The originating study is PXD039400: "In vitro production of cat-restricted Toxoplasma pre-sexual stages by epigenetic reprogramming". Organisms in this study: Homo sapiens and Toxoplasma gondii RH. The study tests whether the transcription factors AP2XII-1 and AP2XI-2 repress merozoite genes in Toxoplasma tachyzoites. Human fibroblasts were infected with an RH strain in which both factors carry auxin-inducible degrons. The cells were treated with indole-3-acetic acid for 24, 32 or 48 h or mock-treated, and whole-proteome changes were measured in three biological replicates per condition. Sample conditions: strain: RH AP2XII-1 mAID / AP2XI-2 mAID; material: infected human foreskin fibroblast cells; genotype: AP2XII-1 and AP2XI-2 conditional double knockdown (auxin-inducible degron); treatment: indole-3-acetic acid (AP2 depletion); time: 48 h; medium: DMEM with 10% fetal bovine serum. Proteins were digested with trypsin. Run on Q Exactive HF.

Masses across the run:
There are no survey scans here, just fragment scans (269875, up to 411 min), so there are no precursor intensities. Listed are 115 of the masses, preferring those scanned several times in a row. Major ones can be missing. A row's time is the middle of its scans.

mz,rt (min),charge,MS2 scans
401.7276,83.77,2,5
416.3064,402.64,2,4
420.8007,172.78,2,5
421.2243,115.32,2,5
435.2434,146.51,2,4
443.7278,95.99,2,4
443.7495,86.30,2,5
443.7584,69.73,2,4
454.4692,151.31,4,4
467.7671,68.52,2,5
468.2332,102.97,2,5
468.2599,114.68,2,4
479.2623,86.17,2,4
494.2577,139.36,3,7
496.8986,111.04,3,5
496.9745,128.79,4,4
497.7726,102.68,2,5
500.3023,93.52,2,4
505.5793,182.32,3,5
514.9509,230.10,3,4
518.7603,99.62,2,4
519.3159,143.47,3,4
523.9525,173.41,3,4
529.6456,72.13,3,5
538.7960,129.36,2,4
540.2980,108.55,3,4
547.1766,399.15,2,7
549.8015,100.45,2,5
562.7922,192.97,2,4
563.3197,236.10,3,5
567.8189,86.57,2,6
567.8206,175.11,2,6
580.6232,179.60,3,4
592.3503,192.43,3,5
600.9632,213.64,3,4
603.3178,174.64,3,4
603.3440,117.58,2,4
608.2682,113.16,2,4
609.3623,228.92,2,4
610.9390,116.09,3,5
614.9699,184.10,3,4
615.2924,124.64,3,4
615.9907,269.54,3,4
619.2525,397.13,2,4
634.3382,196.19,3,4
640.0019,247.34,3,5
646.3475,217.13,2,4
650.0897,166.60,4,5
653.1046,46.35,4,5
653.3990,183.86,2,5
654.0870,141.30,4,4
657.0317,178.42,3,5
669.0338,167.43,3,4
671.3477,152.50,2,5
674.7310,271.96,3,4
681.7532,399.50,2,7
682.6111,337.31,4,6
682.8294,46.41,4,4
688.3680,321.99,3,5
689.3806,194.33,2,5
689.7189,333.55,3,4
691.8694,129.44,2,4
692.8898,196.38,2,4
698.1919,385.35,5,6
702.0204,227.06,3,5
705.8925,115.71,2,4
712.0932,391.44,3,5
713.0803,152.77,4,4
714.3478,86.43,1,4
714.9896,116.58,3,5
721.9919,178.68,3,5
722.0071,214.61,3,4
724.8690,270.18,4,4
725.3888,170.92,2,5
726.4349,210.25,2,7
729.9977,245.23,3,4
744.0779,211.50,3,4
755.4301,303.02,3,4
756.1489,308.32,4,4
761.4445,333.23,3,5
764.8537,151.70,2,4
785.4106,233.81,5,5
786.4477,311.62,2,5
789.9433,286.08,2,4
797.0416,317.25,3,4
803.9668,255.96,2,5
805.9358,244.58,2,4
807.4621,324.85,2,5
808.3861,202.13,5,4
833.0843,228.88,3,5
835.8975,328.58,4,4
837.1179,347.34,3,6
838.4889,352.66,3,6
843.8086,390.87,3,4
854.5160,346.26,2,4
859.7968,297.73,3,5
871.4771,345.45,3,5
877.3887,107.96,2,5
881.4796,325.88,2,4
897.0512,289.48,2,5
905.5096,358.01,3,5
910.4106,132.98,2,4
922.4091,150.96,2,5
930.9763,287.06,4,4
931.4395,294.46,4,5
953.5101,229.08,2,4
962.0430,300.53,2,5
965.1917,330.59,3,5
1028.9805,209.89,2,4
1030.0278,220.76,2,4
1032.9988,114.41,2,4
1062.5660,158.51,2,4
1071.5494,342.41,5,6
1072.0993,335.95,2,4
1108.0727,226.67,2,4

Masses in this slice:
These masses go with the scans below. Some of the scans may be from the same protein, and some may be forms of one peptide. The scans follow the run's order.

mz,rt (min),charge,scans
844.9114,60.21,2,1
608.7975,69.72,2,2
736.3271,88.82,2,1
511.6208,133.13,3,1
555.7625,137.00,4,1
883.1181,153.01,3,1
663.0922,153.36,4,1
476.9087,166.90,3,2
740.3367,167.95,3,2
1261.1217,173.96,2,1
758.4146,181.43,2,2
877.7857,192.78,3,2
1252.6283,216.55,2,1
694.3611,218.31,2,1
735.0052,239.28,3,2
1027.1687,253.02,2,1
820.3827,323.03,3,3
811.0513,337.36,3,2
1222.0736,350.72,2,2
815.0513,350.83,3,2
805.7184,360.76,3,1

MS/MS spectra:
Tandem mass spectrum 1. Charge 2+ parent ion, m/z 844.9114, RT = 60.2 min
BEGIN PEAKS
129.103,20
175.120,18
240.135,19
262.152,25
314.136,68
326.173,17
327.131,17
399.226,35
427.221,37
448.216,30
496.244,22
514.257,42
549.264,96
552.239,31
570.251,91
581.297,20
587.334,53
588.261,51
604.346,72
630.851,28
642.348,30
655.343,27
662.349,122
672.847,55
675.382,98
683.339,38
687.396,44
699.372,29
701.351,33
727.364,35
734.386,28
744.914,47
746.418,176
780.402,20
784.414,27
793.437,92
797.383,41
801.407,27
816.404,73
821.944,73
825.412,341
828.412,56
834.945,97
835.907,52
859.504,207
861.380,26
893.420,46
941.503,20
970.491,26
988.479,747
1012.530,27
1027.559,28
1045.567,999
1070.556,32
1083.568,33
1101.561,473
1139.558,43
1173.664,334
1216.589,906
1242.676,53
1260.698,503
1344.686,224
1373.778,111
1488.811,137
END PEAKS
Sequence: ESQKDIYYITGESR - 99%
Source protein: Heat shock protein 90 (BN1205_082150, A0A0F7V6Y1, Toxoplasma gondii)
Peak labels: y1+ +R 175.120; y2+ +S 262.152; y4+ +GE 448.216; y5+ +T 549.264; y6+ +I 662.349; y7+ +Y 825.412; y8+ +Y 988.479; y9+ +I 1101.561; y10+ +D 1216.589; y11+ +K 1344.686; y11++ 672.847; b5+ 588.261; b6+ +I 701.351; b3-H2O+ 327.131; b5-H2O+ 570.251; b6-H2O+ 683.339; precursor-H2O++ 835.907
Probably mixed in: TPDLSKGELAAGATVTR, 2+, precursor 843.95. Ions: b3+ 314.136; b4+ 427.221; y6+ 604.346; b6+ 642.348; y7+ 675.382; b7+ 699.372; y8+ 746.418; b8+ 828.412; y9+ 859.504; b9+ 941.503; b10+ 1012.530; y11+ 1045.567; b11+ 1083.568; y12+ 1173.664; y13+ 1260.698; y14+ 1373.778; y15+ 1488.811

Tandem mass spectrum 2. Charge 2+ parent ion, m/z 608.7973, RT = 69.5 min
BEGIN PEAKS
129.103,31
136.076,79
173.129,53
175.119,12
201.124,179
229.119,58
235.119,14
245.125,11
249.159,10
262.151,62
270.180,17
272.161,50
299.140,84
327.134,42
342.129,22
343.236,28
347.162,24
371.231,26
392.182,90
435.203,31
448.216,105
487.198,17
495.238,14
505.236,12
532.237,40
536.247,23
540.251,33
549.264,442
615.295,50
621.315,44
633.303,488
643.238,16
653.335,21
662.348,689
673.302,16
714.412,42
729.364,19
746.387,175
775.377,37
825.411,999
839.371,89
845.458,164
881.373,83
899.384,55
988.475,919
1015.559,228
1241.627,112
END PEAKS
Relative to scan 1, the neutral mass is about 472.23 Da lighter. Shared peaks include scan 1's y1+, y2+, y4+, y5+, y6+, y7+ and y8+. Moved by the same mass: scan 1's b6+ to 229.119 (b2+ here).
Sequence: DIYYITGESR - 99%
Source protein: Heat shock protein 90 (BN1205_082150, A0A0F7V6Y1, Toxoplasma gondii)
Peak labels: y1+ +R 175.119; y2+ +S 262.151; y4+ +GE 448.216; y5+ +T 549.264; y6+ +I 662.348; y7+ +Y 825.411; y8+ +Y 988.475; b2+ +DI 229.119; b3+ +Y 392.182; y2-NH3+ 245.125; y5-NH3+ 532.237; a2+ 201.124; internal ITG 272.161; internal YY-CO 299.140; internal YY 327.134; imm(Y) 136.076

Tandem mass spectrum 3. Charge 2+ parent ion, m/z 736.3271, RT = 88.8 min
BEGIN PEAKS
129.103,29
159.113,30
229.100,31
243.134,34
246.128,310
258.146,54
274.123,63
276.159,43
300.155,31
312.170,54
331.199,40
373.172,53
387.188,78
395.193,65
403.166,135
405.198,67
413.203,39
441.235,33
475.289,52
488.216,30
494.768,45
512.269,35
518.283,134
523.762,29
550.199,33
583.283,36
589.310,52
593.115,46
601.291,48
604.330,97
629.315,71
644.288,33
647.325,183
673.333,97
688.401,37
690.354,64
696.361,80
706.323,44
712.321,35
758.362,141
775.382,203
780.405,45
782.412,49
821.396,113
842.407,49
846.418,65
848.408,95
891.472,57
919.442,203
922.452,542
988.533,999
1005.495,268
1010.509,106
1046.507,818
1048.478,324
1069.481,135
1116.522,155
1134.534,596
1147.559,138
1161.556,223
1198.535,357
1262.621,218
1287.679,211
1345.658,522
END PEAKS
Sequence: C[Carbamidomethyl]LEM[Oxidation]FQELEEK - 99%
Source protein: Heat shock protein 90 (BN1205_082150, A0A0F7V6Y1, Toxoplasma gondii)
Peak labels: y2+ +EK 276.159; y3+ +E 405.198; y4+ +L 518.283; y5+ +E 647.325; y6+ +Q 775.382; y7+ +F 922.452; y8+ +M[Oxidation] 1069.481; y9+ +E 1198.535; b2+ +C[Carbamidomethyl]L 274.123; b3+ +E 403.166; b4+ +M[Oxidation] 550.199; y1-H2O+ 129.103; y2-H2O+ 258.146; y3-H2O+ 387.188; y5-H2O+ 629.315; y6-NH3+ 758.362; y8-CH4SO+ 1005.495; y9-CH4SO+ 1134.534; a2+ 246.128

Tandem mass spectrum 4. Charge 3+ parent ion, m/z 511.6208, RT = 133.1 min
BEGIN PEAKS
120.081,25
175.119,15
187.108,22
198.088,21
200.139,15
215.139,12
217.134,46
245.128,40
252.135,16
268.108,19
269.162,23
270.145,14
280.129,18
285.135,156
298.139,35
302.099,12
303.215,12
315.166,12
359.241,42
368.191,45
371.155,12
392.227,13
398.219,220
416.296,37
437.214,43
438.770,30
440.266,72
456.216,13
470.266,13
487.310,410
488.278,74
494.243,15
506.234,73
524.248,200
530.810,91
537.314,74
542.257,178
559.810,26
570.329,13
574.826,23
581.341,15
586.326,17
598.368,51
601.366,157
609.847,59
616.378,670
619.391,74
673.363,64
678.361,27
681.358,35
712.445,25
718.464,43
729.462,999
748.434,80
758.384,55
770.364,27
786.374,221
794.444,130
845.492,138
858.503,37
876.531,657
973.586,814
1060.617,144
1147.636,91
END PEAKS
Sequence: QSVASSPFLEALRK - 99%
Source protein: Heat shock protein 90 (BN1205_082150, A0A0F7V6Y1, Toxoplasma gondii)
Peak labels: y2+ +RK 303.215; y3+ +L 416.296; y5+ +EA 616.378; y6+ +L 729.462; y7+ +F 876.531; y7++ 438.770; y8+ +P 973.586; y9+ +S 1060.617; y9++ 530.810; y11++ +AS 609.847; b3+ +QSV 315.166; y3-NH3++ 200.139; y5-H2O+ 598.368; b2-H2O+ 198.088; b3-NH3+ 298.139; b4-H2O+ 368.191; b6-H2O+ 542.257; b8-H2O+ 786.374; internal SV 187.108; internal PF-CO 217.134; internal PF 245.128; imm(F) 120.081

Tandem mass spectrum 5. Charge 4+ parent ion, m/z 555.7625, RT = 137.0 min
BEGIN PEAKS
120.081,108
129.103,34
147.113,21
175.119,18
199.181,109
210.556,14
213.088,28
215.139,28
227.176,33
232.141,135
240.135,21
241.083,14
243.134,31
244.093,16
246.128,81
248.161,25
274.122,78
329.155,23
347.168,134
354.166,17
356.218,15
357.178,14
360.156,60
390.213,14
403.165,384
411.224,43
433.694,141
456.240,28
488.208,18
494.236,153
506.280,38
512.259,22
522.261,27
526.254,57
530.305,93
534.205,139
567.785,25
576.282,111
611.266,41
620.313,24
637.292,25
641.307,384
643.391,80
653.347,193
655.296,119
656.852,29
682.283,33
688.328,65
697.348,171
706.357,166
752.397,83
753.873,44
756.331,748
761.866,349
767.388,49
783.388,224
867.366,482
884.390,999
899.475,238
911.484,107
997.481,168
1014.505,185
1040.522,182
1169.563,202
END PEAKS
Sequence: C[Carbamidomethyl]LEMFQELEEKKEDYTK - 99%
Source protein: Heat shock protein 90 (BN1205_082150, A0A0F7V6Y1, Toxoplasma gondii)
Peak labels: y1+ +K 147.113; y2+ +T 248.161; y3+ +Y 411.224; y4+ +D 526.254; y5+ +E 655.296; y6+ +K 783.388; y7+ +K 911.484; y7++ 456.240; y8+ +E 1040.522; y9+ +E 1169.563; y11++ +EL 706.357; b2+ +C[Carbamidomethyl]L 274.122; b3+ +E 403.165; b4+ +M 534.205; y1-H2O+ 129.103; y9-H2O++ 576.282; y11-H2O++ 697.348; y12-NH3++ 761.866; a2+ 246.128; imm(F) 120.081

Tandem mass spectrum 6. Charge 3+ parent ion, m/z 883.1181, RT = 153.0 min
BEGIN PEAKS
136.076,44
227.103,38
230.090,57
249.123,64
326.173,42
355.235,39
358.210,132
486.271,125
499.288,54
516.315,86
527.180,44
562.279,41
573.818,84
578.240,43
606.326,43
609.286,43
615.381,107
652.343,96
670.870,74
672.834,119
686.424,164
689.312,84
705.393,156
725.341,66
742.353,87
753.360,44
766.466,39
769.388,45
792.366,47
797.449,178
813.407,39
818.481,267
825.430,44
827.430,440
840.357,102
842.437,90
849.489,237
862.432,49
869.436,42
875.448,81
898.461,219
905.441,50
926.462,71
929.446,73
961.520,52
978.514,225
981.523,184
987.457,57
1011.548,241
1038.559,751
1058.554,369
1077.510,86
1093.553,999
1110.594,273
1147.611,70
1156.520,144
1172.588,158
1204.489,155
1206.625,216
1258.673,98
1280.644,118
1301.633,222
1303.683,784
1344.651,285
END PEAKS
Sequence: KKGYEVIYM[Oxidation]TDPIDEYAVQQLK - 99%
Source protein: Heat shock protein 90 (BN1205_082150, A0A0F7V6Y1, Toxoplasma gondii)
Peak labels: y4+ 516.315; y5+ +V 615.381; y6+ +A 686.424; y7+ +Y 849.489; y8+ +E 978.514; y9+ +D 1093.553; y10+ +I 1206.625; y11+ +P 1303.683; y11++ 652.343; b5+ 606.326; b6+ +V 705.393; b7+ +I 818.481; b8+ +Y 981.523; b11+ +M[Oxidation]TD 1344.651; b11++ 672.834; y4-NH3+ 499.288; y18-NH3++ 1077.510; b13-NH3++ 769.388; internal DPI 326.173; internal YM[Oxidation]TD 527.180; internal PIDEYA 689.312; imm(Y) 136.076
Probably mixed in: FMQTFVLAPEGSVPNK, 2+, precursor 882.95. Ions: y3+ 358.210; y8+ 827.430; y9+ 898.461; y10+ 1011.548

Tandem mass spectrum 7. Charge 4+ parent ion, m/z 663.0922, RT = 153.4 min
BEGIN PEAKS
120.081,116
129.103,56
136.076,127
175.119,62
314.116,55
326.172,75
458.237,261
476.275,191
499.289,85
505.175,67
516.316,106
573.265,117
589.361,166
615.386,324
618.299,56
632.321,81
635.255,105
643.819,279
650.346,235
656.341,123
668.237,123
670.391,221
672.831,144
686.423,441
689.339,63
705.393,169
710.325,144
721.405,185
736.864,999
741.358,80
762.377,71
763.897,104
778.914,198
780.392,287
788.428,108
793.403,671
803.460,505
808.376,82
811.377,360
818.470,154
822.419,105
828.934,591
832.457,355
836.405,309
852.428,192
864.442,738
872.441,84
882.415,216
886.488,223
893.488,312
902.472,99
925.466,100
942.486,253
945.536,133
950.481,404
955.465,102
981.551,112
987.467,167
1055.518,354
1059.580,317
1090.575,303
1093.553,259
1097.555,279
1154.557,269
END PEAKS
Sequence: KKGYEVIYM[Oxidation]TDPIDEYAVQQLK as its M+2 isotope - 90%
Source protein: Heat shock protein 90 (BN1205_082150, A0A0F7V6Y1, Toxoplasma gondii)
Peak labels: y4+ 516.316; y5+ +V 615.386; y6+ +A 686.423; y9+ +DEY 1093.553; b2++ +KK 129.103; b6+ 705.393; b7+ +I 818.470; b8+ +Y 981.551; b11++ +M[Oxidation]TD 672.831; y4-NH3+ 499.289; y7-NH3+ 832.457; imm(Y) 136.076

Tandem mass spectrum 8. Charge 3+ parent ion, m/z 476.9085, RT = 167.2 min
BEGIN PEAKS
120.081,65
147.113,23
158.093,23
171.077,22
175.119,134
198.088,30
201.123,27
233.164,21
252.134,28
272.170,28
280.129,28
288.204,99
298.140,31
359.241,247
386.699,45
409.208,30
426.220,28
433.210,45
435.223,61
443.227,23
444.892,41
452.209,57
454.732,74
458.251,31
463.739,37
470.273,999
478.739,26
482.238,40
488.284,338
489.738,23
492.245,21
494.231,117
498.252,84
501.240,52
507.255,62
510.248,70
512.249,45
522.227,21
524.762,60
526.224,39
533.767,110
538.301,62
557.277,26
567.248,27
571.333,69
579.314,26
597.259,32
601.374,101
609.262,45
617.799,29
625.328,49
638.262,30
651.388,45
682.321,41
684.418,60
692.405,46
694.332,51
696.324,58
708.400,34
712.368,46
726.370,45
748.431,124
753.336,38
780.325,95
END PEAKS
Against scan 4, the neutral mass is about 104.14 Da lighter. Moved by the same mass, divided by the ion's charge: that scan's y5+ to 512.249 (y4+ here), y6+ to 625.328 (y5+ here), y7++ to 386.699 (y6++ here), y9++ to 478.739 (y8++ here).
Sequence: QSVASSPFLEALR with an aluminium ion in place of three protons (+23.958 Da); the site is not settled - 90%
Source protein: Heat shock protein 90 (BN1205_082150, A0A0F7V6Y1, Toxoplasma gondii)
Peak labels: y1+ +R 175.119; y2+ +L 288.204; y3+ +A 359.241; y4+ +E[Cation:Al] 512.249; y5+ +L 625.328; y6++ +F 386.699; y7++ +P 435.223; y8++ +S 478.739; y1-NH3+ 158.093; y4-H2O+ 494.231; y7-H2O++ 426.220; b2-H2O+ 198.088; b3-NH3+ 298.140; imm(F) 120.081

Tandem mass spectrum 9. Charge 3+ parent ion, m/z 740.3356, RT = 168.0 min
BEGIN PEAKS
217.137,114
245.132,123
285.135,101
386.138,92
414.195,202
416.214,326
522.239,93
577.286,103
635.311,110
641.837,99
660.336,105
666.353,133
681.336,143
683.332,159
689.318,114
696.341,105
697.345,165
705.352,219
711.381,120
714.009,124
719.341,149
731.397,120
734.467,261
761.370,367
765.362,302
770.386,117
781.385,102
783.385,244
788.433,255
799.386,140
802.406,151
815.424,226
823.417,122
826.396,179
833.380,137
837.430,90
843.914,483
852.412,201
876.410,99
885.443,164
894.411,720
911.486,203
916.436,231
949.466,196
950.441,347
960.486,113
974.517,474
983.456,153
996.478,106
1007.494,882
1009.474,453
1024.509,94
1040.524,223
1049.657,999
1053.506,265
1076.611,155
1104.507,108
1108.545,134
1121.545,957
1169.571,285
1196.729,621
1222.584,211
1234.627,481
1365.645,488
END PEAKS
Sequence: C[Pyro-carbamidomethyl]LEM[Oxidation]FQELEEKKEDYTK - 40%; none of these - 60%
Source protein: Heat shock protein 90 (BN1205_082150, A0A0F7V6Y1, Toxoplasma gondii), if the peptide is right
Peak labels: y6+ 783.385; y7+ +K 911.486; y8+ +E 1040.524; y9+ +E 1169.571; y10++ +L 641.837; y12++ +QE 770.386; y13++ +F 843.914; b3+ +C[Pyro-carbamidomethyl]LE 386.138; y11-H2O++ 697.345; y12-H2O++ 761.370

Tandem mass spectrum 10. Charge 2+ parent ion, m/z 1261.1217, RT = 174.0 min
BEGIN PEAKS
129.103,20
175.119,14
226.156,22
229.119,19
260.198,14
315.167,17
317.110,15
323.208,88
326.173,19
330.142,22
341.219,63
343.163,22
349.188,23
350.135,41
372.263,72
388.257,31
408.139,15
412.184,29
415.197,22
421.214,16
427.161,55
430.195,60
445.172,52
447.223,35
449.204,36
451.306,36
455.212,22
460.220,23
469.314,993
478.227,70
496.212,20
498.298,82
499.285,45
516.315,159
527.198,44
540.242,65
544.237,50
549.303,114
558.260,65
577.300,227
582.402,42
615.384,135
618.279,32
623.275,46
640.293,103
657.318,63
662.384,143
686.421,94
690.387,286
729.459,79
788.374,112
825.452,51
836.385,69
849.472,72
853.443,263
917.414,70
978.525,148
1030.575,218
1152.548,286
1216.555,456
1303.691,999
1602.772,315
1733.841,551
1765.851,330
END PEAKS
Sequence: KGYEVIYM[Oxidation]TDPIDEYAVQQLK as its M+2 isotope - 99%
Source protein: Heat shock protein 90 (BN1205_082150, A0A0F7V6Y1, Toxoplasma gondii)
Peak labels: y2+ +LK 260.198; y3+ +Q 388.257; y4+ +Q 516.315; y5+ +V 615.384; y6+ +A 686.421; y7+ +Y 849.472; y8+ +E 978.525; y11+ +PID 1303.691; b3+ +KGY 349.188; b4+ +E 478.227; b5+ +V 577.300; b6+ +I 690.387; b7+ +Y 853.443; b10+ +M[Oxidation]TD 1216.555; b11++ +P 657.318; b15++ 917.414; y1-H2O+ 129.103; y4-NH3+ 499.285; b4-H2O+ 460.220; a5+ 549.303; a6+ 662.384; a7+ 825.452; internal EV 229.119; internal DPI 326.173; internal GYE 350.135; internal DEY 408.139; internal GYEV 449.204; internal PIDE 455.212; internal PIDEY 618.279

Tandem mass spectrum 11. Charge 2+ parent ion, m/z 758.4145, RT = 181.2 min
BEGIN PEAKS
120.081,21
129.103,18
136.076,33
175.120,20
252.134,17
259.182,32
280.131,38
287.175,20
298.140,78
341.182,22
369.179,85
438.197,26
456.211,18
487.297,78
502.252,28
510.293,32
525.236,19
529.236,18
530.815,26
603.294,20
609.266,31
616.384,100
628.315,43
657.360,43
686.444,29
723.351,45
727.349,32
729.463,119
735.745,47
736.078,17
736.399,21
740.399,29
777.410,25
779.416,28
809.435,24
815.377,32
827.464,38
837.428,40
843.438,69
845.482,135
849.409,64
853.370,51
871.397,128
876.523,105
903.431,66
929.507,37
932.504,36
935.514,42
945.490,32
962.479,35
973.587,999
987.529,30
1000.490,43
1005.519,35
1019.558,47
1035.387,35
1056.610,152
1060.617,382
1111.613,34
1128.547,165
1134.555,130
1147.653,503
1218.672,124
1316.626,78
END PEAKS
Compared with scan 4, the neutral mass is about 17.03 Da lighter. Shared peaks include that scan's y5+, y6+, y8+, y9+ and y9++. Moved by the same mass: that scan's b3+ to 298.140.
Sequence: [Gln->pyro-Glu]-QSVASSPFLEALRK - 99%
Source protein: Heat shock protein 90 (BN1205_082150, A0A0F7V6Y1, Toxoplasma gondii)
Peak labels: y5+ 616.384; y6+ +L 729.463; y8+ +PF 973.587; y8++ 487.297; y9+ +S 1060.617; y9++ 530.815; y10+ +S 1147.653; b3+ +[Gln->pyro-Glu]-QSV 298.140; b4+ +A 369.179; b5+ +S 456.211; y1-H2O+ 129.103; b3-H2O+ 280.131; b5-H2O+ 438.197; b6-H2O+ 525.236; a4+ 341.182; imm(F) 120.081
Probably mixed in: AQEENTWFSYLK, 2+, precursor 758.36. Ions: y4+ 510.293; y5+ 657.360; y6+ 843.438; y10+ 1316.626

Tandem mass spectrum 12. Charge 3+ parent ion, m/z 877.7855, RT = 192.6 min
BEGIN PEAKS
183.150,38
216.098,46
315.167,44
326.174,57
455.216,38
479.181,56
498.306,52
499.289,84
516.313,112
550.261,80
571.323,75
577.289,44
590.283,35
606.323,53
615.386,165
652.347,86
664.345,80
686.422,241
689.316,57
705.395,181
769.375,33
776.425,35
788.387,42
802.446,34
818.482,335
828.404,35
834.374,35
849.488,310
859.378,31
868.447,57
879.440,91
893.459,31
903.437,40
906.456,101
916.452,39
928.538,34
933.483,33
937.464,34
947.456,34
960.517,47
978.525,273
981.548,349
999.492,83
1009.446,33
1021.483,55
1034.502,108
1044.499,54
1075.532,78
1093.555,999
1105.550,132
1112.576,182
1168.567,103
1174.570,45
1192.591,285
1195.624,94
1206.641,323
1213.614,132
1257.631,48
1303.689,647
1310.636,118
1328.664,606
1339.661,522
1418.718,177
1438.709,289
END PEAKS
Against scan 6, this peptide measures about 16.00 Da lighter. Shared peaks include scan 6's y5+, y6+, y7+, y8+, y9+, y10+, y11+ and y11++. Shifted by that mass: scan 6's b11+ to 1328.664.
Sequence: KKGYEVIYMTDPIDEYAVQQLK - 99%
Source protein: Heat shock protein 90 (BN1205_082150, A0A0F7V6Y1, Toxoplasma gondii)
Peak labels: y4+ 516.313; y5+ +V 615.386; y6+ +A 686.422; y7+ +Y 849.488; y8+ +E 978.525; y9+ +D 1093.555; y10+ +I 1206.641; y11+ +P 1303.689; y11++ 652.347; y12+ +D 1418.718; b5+ 606.323; b6+ +V 705.395; b7+ +I 818.482; b8+ +Y 981.548; b9+ +M 1112.576; b10+ +T 1213.614; b11+ +D 1328.664; y4-H2O+ 498.306; y4-NH3+ 499.289; y8-H2O+ 960.517; y9-H2O+ 1075.532; b10-H2O+ 1195.624; b11-H2O+ 1310.636; internal DPI 326.174; internal PIDE 455.216; internal DEYA 479.181; internal PIDEYA 689.316
Probably mixed in: SQVVFSAEELIYPDR, 2+, precursor 876.95. Ions: b2+ 216.098; b3+ 315.167; y4+ 550.261; y9+ 1105.550; y10+ 1192.591; y11+ 1339.661

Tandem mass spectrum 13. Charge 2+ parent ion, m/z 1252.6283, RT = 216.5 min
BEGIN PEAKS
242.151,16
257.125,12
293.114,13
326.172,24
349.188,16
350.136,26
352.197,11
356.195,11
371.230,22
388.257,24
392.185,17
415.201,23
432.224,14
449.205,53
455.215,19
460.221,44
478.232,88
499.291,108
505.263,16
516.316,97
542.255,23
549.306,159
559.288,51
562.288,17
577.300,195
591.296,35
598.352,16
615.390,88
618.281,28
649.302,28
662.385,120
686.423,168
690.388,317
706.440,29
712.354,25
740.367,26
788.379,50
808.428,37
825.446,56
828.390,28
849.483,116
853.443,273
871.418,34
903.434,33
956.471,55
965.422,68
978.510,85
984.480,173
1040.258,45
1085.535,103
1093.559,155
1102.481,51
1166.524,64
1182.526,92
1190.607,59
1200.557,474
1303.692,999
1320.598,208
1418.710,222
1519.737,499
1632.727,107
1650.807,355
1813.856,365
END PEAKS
Sequence: KGYEVIYMTDPIDEYAVQQLK as its M+1 isotope - 99%
Source protein: Heat shock protein 90 (BN1205_082150, A0A0F7V6Y1, Toxoplasma gondii)
Peak labels: y3+ +QLK 388.257; y4+ +Q 516.316; y5+ +V 615.390; y6+ +A 686.423; y7+ +Y 849.483; y8+ +E 978.510; y9+ +D 1093.559; y11+ +PI 1303.692; y12+ +D 1418.710; y13+ +T 1519.737; y14+ +M 1650.807; y15+ +Y 1813.856; b3+ +KGY 349.188; b4+ +E 478.232; b5+ +V 577.300; b6+ +I 690.388; b7+ +Y 853.443; b8+ +M 984.480; b9+ +T 1085.535; b10+ +D 1200.557; b11++ +P 649.302; y3-NH3+ 371.230; y4-NH3+ 499.291; y5-NH3+ 598.352; b4-H2O+ 460.221; b5-H2O+ 559.288; a5+ 549.306; a6+ 662.385; a7+ 825.446; internal QL 242.151; internal QQ 257.125; internal YE 293.114; internal DPI 326.172; internal GYE 350.136; internal VQQ 356.195; internal YEV 392.185; internal GYEV 449.205; internal PIDE 455.215; internal YEVI 505.263; internal PIDEY 618.281

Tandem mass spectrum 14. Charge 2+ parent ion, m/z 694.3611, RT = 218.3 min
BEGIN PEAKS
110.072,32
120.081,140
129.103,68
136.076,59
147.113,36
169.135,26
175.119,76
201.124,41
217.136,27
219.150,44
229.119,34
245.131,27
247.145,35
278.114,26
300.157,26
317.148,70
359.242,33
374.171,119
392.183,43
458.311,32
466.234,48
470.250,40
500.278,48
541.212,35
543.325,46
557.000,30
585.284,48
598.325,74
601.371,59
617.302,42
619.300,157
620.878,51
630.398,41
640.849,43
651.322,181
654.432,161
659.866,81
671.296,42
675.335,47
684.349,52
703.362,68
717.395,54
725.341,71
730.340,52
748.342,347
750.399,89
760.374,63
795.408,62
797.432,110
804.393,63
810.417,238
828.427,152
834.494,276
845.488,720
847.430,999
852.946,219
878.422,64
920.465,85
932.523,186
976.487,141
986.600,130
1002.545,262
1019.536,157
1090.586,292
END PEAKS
Against scan 11, this peptide measures about 128.11 Da lighter. Moved by the same mass: that scan's y8+ to 845.488 (y7+ here), y9+ to 932.523 (y8+ here), y10+ to 1019.536 (y9+ here).
Sequence: [Gln->pyro-Glu]-QSVASSPFLEALR - 90%
Source protein: Heat shock protein 90 (BN1205_082150, A0A0F7V6Y1, Toxoplasma gondii)
Peak labels: y1+ +R 175.119; y3+ +AL 359.242; y5+ +LE 601.371; y7+ +PF 845.488; y8+ +S 932.523; y9+ +S 1019.536; y10+ +A 1090.586; y9-NH3+ 1002.545; imm(F) 120.081

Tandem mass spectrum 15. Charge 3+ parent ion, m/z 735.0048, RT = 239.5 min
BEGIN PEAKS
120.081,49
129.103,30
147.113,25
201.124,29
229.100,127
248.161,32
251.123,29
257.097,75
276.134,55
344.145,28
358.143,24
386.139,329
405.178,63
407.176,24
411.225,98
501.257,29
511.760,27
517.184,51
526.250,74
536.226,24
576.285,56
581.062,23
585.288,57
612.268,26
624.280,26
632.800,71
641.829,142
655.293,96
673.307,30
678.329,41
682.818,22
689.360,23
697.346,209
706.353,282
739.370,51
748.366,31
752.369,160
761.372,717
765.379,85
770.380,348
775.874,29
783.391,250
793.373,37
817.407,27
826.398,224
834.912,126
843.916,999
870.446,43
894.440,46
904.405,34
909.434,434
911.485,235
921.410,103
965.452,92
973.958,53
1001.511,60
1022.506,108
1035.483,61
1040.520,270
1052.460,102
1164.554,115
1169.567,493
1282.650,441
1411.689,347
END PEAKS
Compared with scan 5, this peptide measures about 17.03 Da lighter. Recurring here: scan 5's y3+, y4+, y5+, y6+, y7+, y8+, y9+ and y11++. Moved by the same mass: scan 5's b2+ to 257.097, b3+ to 386.139, b4+ to 517.184.
Sequence: C[Pyro-carbamidomethyl]LEMFQELEEKKEDYTK - 75%; none of these - 25%
Source protein: Heat shock protein 90 (BN1205_082150, A0A0F7V6Y1, Toxoplasma gondii), if the peptide is right
Peak labels: y1+ +K 147.113; y2+ +T 248.161; y3+ +Y 411.225; y4+ +D 526.250; y5+ +E 655.293; y6+ +K 783.391; y7+ +K 911.485; y8+ +E 1040.520; y9+ +E 1169.567; y9++ 585.288; y10+ +L 1282.650; y10++ 641.829; y11+ +E 1411.689; y11++ 706.353; y12++ +Q 770.380; y13++ +F 843.916; y14++ +M 909.434; y15++ +E 973.958; b2+ +C[Pyro-carbamidomethyl]L 257.097; b3+ +E 386.139; b4+ +M 517.184; y1-H2O+ 129.103; y6-H2O+ 765.379; y8-H2O+ 1022.506; y8-H2O++ 511.760; y9-H2O++ 576.285; y11-H2O++ 697.346; y12-H2O++ 761.372; y13-H2O++ 834.912; y15-NH3++ 965.452; a2+ 229.100; a3+ 358.143; internal FQ 276.134; internal FQE 405.178; internal MFQ 407.176; imm(F) 120.081

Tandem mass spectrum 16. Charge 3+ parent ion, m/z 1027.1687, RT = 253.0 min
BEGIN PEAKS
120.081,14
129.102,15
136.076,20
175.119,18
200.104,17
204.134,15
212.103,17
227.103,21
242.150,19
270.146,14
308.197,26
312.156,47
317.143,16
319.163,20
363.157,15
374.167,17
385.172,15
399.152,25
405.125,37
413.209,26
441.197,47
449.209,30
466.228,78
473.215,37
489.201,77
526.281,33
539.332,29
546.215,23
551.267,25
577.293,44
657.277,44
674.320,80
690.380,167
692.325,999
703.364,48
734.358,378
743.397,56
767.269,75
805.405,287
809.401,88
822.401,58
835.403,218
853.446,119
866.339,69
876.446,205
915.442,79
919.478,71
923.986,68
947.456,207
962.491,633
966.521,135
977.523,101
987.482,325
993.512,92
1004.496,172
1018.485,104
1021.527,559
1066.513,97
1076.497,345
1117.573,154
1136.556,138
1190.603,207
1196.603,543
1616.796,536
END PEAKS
Sequence: KGYEVIYMTDPIDEYAVQQLKEFDGK - 65%; none of these - 35%
Source protein: Heat shock protein 90 (BN1205_082150, A0A0F7V6Y1, Toxoplasma gondii), if the peptide is right
Peak labels: y2+ +GK 204.134; y3+ +D 319.163; y4+ +F 466.228; y14++ 835.403; b5+ 577.293; b6+ +I 690.380; b7+ +Y 853.446; y1-H2O+ 129.102; y4-NH3+ 449.209; imm(F) 120.081; imm(Y) 136.076

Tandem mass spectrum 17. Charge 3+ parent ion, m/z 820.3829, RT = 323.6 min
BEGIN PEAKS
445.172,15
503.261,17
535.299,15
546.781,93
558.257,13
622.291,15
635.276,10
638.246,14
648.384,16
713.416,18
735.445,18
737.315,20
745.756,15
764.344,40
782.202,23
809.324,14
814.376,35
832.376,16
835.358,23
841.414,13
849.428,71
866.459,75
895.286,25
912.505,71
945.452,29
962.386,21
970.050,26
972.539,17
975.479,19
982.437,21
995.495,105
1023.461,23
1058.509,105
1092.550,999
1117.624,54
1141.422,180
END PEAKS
Sequence: VFIM[Oxidation]DDC[Carbamidomethyl]EDLIPEW[Dioxidation]LNFVR - 40%; none of these - 60%
Source protein: Heat shock protein 90 (BN1205_082150, A0A0F7V6Y1, Toxoplasma gondii), if the peptide is right
Peak labels: y4+ 535.299; y5+ +L 648.384; y6+ +W[Dioxidation] 866.459; y7+ +E 995.495; y8+ +P 1092.550; y8++ 546.781; b5+ 622.291; b6+ +D 737.315; b9+ +C[Carbamidomethyl]ED 1141.422; y6-NH3+ 849.428; precursor-H2O+++ 814.376; internal PEW[Dioxidation] 445.172; internal IPEW[Dioxidation] 558.257

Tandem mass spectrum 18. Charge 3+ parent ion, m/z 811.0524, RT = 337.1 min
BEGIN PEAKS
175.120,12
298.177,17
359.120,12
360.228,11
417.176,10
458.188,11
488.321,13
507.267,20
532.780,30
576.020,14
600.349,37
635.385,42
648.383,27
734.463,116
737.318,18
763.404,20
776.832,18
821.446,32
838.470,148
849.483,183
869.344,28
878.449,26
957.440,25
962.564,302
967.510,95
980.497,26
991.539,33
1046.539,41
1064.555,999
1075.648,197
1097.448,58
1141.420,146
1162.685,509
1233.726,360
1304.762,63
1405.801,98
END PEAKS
Sequence: VFIM[Oxidation]DDC[Carbamidomethyl]EDLIPEW[Trp->Kynurenin]LNFVR - 90%
Source protein: Heat shock protein 90 (BN1205_082150, A0A0F7V6Y1, Toxoplasma gondii)
Peak labels: y1+ +R 175.120; y5+ 648.383; y6+ +W[Trp->Kynurenin] 838.470; y7+ +E 967.510; y8+ +P 1064.555; y8++ 532.780; b3+ +VFI 360.228; b4+ +M[Oxidation] 507.267; b6+ +DD 737.318; b9+ +C[Carbamidomethyl]ED 1141.420; y6-NH3+ 821.446; y8-H2O+ 1046.539; internal PEW[Trp->Kynurenin] 417.176

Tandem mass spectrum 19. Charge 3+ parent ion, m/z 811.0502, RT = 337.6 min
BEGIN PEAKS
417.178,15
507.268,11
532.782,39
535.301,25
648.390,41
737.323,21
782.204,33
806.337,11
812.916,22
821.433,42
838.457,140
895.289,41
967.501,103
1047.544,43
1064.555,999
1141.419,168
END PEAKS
Sequence: VFIM[Oxidation]DDC[Carbamidomethyl]EDLIPEW[Trp->Kynurenin]LNFVR - 40%; none of these - 60%
Source protein: Heat shock protein 90 (BN1205_082150, A0A0F7V6Y1, Toxoplasma gondii), if the peptide is right
Peak labels: y4+ 535.301; y5+ +L 648.390; y6+ +W[Trp->Kynurenin] 838.457; y7+ +E 967.501; y8+ +P 1064.555; y8++ 532.782; b4+ 507.268; b6+ +DD 737.323; b9+ +C[Carbamidomethyl]ED 1141.419; y6-NH3+ 821.433; y8-NH3+ 1047.544; internal PEW[Trp->Kynurenin] 417.178

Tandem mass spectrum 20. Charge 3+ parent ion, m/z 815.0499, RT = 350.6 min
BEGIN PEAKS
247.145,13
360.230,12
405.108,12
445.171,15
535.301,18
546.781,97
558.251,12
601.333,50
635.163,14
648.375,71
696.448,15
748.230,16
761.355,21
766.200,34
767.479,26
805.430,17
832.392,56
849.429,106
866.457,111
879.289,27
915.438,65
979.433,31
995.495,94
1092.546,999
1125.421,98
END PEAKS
Sequence: VFIMDDC[Carbamidomethyl]EDLIPEW[Dioxidation]LNFVR - 40%; none of these - 60%
Source protein: Heat shock protein 90 (BN1205_082150, A0A0F7V6Y1, Toxoplasma gondii), if the peptide is right
Peak labels: y4+ 535.301; y5+ +L 648.375; y6+ +W[Dioxidation] 866.457; y7+ +E 995.495; y8+ +P 1092.546; y8++ 546.781; b2+ +VF 247.145; b3+ +I 360.230; b9+ 1125.421; y6-NH3+ 849.429; internal DC[Carbamidomethyl]E 405.108; internal PEW[Dioxidation] 445.171

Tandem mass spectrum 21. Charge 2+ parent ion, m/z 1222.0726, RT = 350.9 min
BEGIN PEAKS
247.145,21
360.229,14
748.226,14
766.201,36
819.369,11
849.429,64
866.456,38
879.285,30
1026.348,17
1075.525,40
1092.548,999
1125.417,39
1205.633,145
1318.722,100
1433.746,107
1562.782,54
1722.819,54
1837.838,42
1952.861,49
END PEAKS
Sequence: VFIMDDC[Carbamidomethyl]EDLIPEW[Dioxidation]LNFVR - 80%; none of these - 20%
Source protein: Heat shock protein 90 (BN1205_082150, A0A0F7V6Y1, Toxoplasma gondii), if the peptide is right
Peak labels: y6+ 866.456; y8+ +PE 1092.548; y9+ +I 1205.633; y10+ +L 1318.722; y11+ +D 1433.746; y12+ +E 1562.782; y13+ +C[Carbamidomethyl] 1722.819; y14+ +D 1837.838; y15+ +D 1952.861; b2+ +VF 247.145; b3+ +I 360.229; b9+ 1125.417; y6-NH3+ 849.429; y8-NH3+ 1075.525; internal PEW[Dioxidation]LNF 819.369

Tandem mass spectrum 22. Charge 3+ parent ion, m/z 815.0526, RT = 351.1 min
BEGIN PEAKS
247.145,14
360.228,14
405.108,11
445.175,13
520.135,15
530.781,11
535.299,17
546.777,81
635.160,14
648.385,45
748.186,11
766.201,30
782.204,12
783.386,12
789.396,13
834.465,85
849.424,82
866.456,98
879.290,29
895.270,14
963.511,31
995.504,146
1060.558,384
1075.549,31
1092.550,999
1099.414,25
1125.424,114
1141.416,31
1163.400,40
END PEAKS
Sequence: VFIMDDC[Carbamidomethyl]EDLIPEW[Dioxidation]LNFVR - 40%; none of these - 60%
Source protein: Heat shock protein 90 (BN1205_082150, A0A0F7V6Y1, Toxoplasma gondii), if the peptide is right
Peak labels: y4+ 535.299; y5+ +L 648.385; y6+ +W[Dioxidation] 866.456; y7+ +E 995.504; y8+ +P 1092.550; y8++ 546.777; b2+ +VF 247.145; b3+ +I 360.228; b9+ 1125.424; y6-NH3+ 849.424; internal DC[Carbamidomethyl]E 405.108; internal PEW[Dioxidation] 445.175; internal DDC[Carbamidomethyl]E 520.135

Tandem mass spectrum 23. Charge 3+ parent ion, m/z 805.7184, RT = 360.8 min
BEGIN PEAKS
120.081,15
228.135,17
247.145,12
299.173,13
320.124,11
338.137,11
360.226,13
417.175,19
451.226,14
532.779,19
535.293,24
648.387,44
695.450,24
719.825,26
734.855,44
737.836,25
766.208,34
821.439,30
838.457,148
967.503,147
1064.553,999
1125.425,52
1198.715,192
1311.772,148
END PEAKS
Sequence: VFIMDDC[Carbamidomethyl]EDLIPEW[Trp->Kynurenin]LNFVR - 40%; none of these - 60%
Source protein: Heat shock protein 90 (BN1205_082150, A0A0F7V6Y1, Toxoplasma gondii), if the peptide is right
Peak labels: y4+ 535.293; y5+ +L 648.387; y6+ +W[Trp->Kynurenin] 838.457; y7+ +E 967.503; y8+ +P 1064.553; y8++ 532.779; b2+ +VF 247.145; b3+ +I 360.226; b9+ 1125.425; y6-NH3+ 821.439; internal LN 228.135; internal EW[Trp->Kynurenin] 320.124; internal PEW[Trp->Kynurenin] 417.175; imm(F) 120.081

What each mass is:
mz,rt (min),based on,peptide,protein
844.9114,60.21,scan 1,ESQKDIYYITGESR,Heat shock protein 90 (A0A0F7V6Y1)
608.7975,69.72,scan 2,DIYYITGESR,Heat shock protein 90 (A0A0F7V6Y1)
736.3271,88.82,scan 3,C[Carbamidomethyl]LEM[Oxidation]FQELEEK,Heat shock protein 90 (A0A0F7V6Y1)
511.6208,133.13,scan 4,QSVASSPFLEALRK,Heat shock protein 90 (A0A0F7V6Y1)
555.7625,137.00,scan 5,C[Carbamidomethyl]LEMFQELEEKKEDYTK,Heat shock protein 90 (A0A0F7V6Y1)
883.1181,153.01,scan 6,KKGYEVIYM[Oxidation]TDPIDEYAVQQLK,Heat shock protein 90 (A0A0F7V6Y1)
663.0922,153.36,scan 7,KKGYEVIYM[Oxidation]TDPIDEYAVQQLK as its M+2 isotope,Heat shock protein 90 (A0A0F7V6Y1)
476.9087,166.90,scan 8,QSVASSPFLEALR with an aluminium ion in place of three protons (+23.958 Da); the site is not settled,Heat shock protein 90 (A0A0F7V6Y1)
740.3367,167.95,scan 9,C[Pyro-carbamidomethyl]LEM[Oxidation]FQELEEKKEDYTK (only a guess),"Heat shock protein 90 (A0A0F7V6Y1), if the peptide is right"
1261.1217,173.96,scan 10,KGYEVIYM[Oxidation]TDPIDEYAVQQLK as its M+2 isotope,Heat shock protein 90 (A0A0F7V6Y1)
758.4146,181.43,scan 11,[Gln->pyro-Glu]-QSVASSPFLEALRK,Heat shock protein 90 (A0A0F7V6Y1)
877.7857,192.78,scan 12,KKGYEVIYMTDPIDEYAVQQLK,Heat shock protein 90 (A0A0F7V6Y1)
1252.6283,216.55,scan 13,KGYEVIYMTDPIDEYAVQQLK as its M+1 isotope,Heat shock protein 90 (A0A0F7V6Y1)
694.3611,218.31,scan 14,[Gln->pyro-Glu]-QSVASSPFLEALR,Heat shock protein 90 (A0A0F7V6Y1)
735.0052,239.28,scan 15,C[Pyro-carbamidomethyl]LEMFQELEEKKEDYTK (uncertain),"Heat shock protein 90 (A0A0F7V6Y1), if the peptide is right"
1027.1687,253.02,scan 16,KGYEVIYMTDPIDEYAVQQLKEFDGK (uncertain),"Heat shock protein 90 (A0A0F7V6Y1), if the peptide is right"
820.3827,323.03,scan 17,VFIM[Oxidation]DDC[Carbamidomethyl]EDLIPEW[Dioxidation]LNFVR (only a guess),"Heat shock protein 90 (A0A0F7V6Y1), if the peptide is right"
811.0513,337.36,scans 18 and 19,VFIM[Oxidation]DDC[Carbamidomethyl]EDLIPEW[Trp->Kynurenin]LNFVR,Heat shock protein 90 (A0A0F7V6Y1)
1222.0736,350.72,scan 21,VFIMDDC[Carbamidomethyl]EDLIPEW[Dioxidation]LNFVR (uncertain),"Heat shock protein 90 (A0A0F7V6Y1), if the peptide is right"
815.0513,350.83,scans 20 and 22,VFIMDDC[Carbamidomethyl]EDLIPEW[Dioxidation]LNFVR (only a guess),"Heat shock protein 90 (A0A0F7V6Y1), if the peptide is right"
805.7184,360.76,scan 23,VFIMDDC[Carbamidomethyl]EDLIPEW[Trp->Kynurenin]LNFVR (only a guess),"Heat shock protein 90 (A0A0F7V6Y1), if the peptide is right"

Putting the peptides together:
- Scans 1, 2, 3, 4, 5, 6, 7, 8, 10, 11, 12, 13, 14 and 18: 9 peptides of Heat shock protein 90 (BN1205_082150, A0A0F7V6Y1, Toxoplasma gondii). These scans cover residues 345-363, 397-413 and 463-511 of its 708 residues. Scans 9, 15, 16, 17, 19, 20, 21, 22 and 23 may belong here too.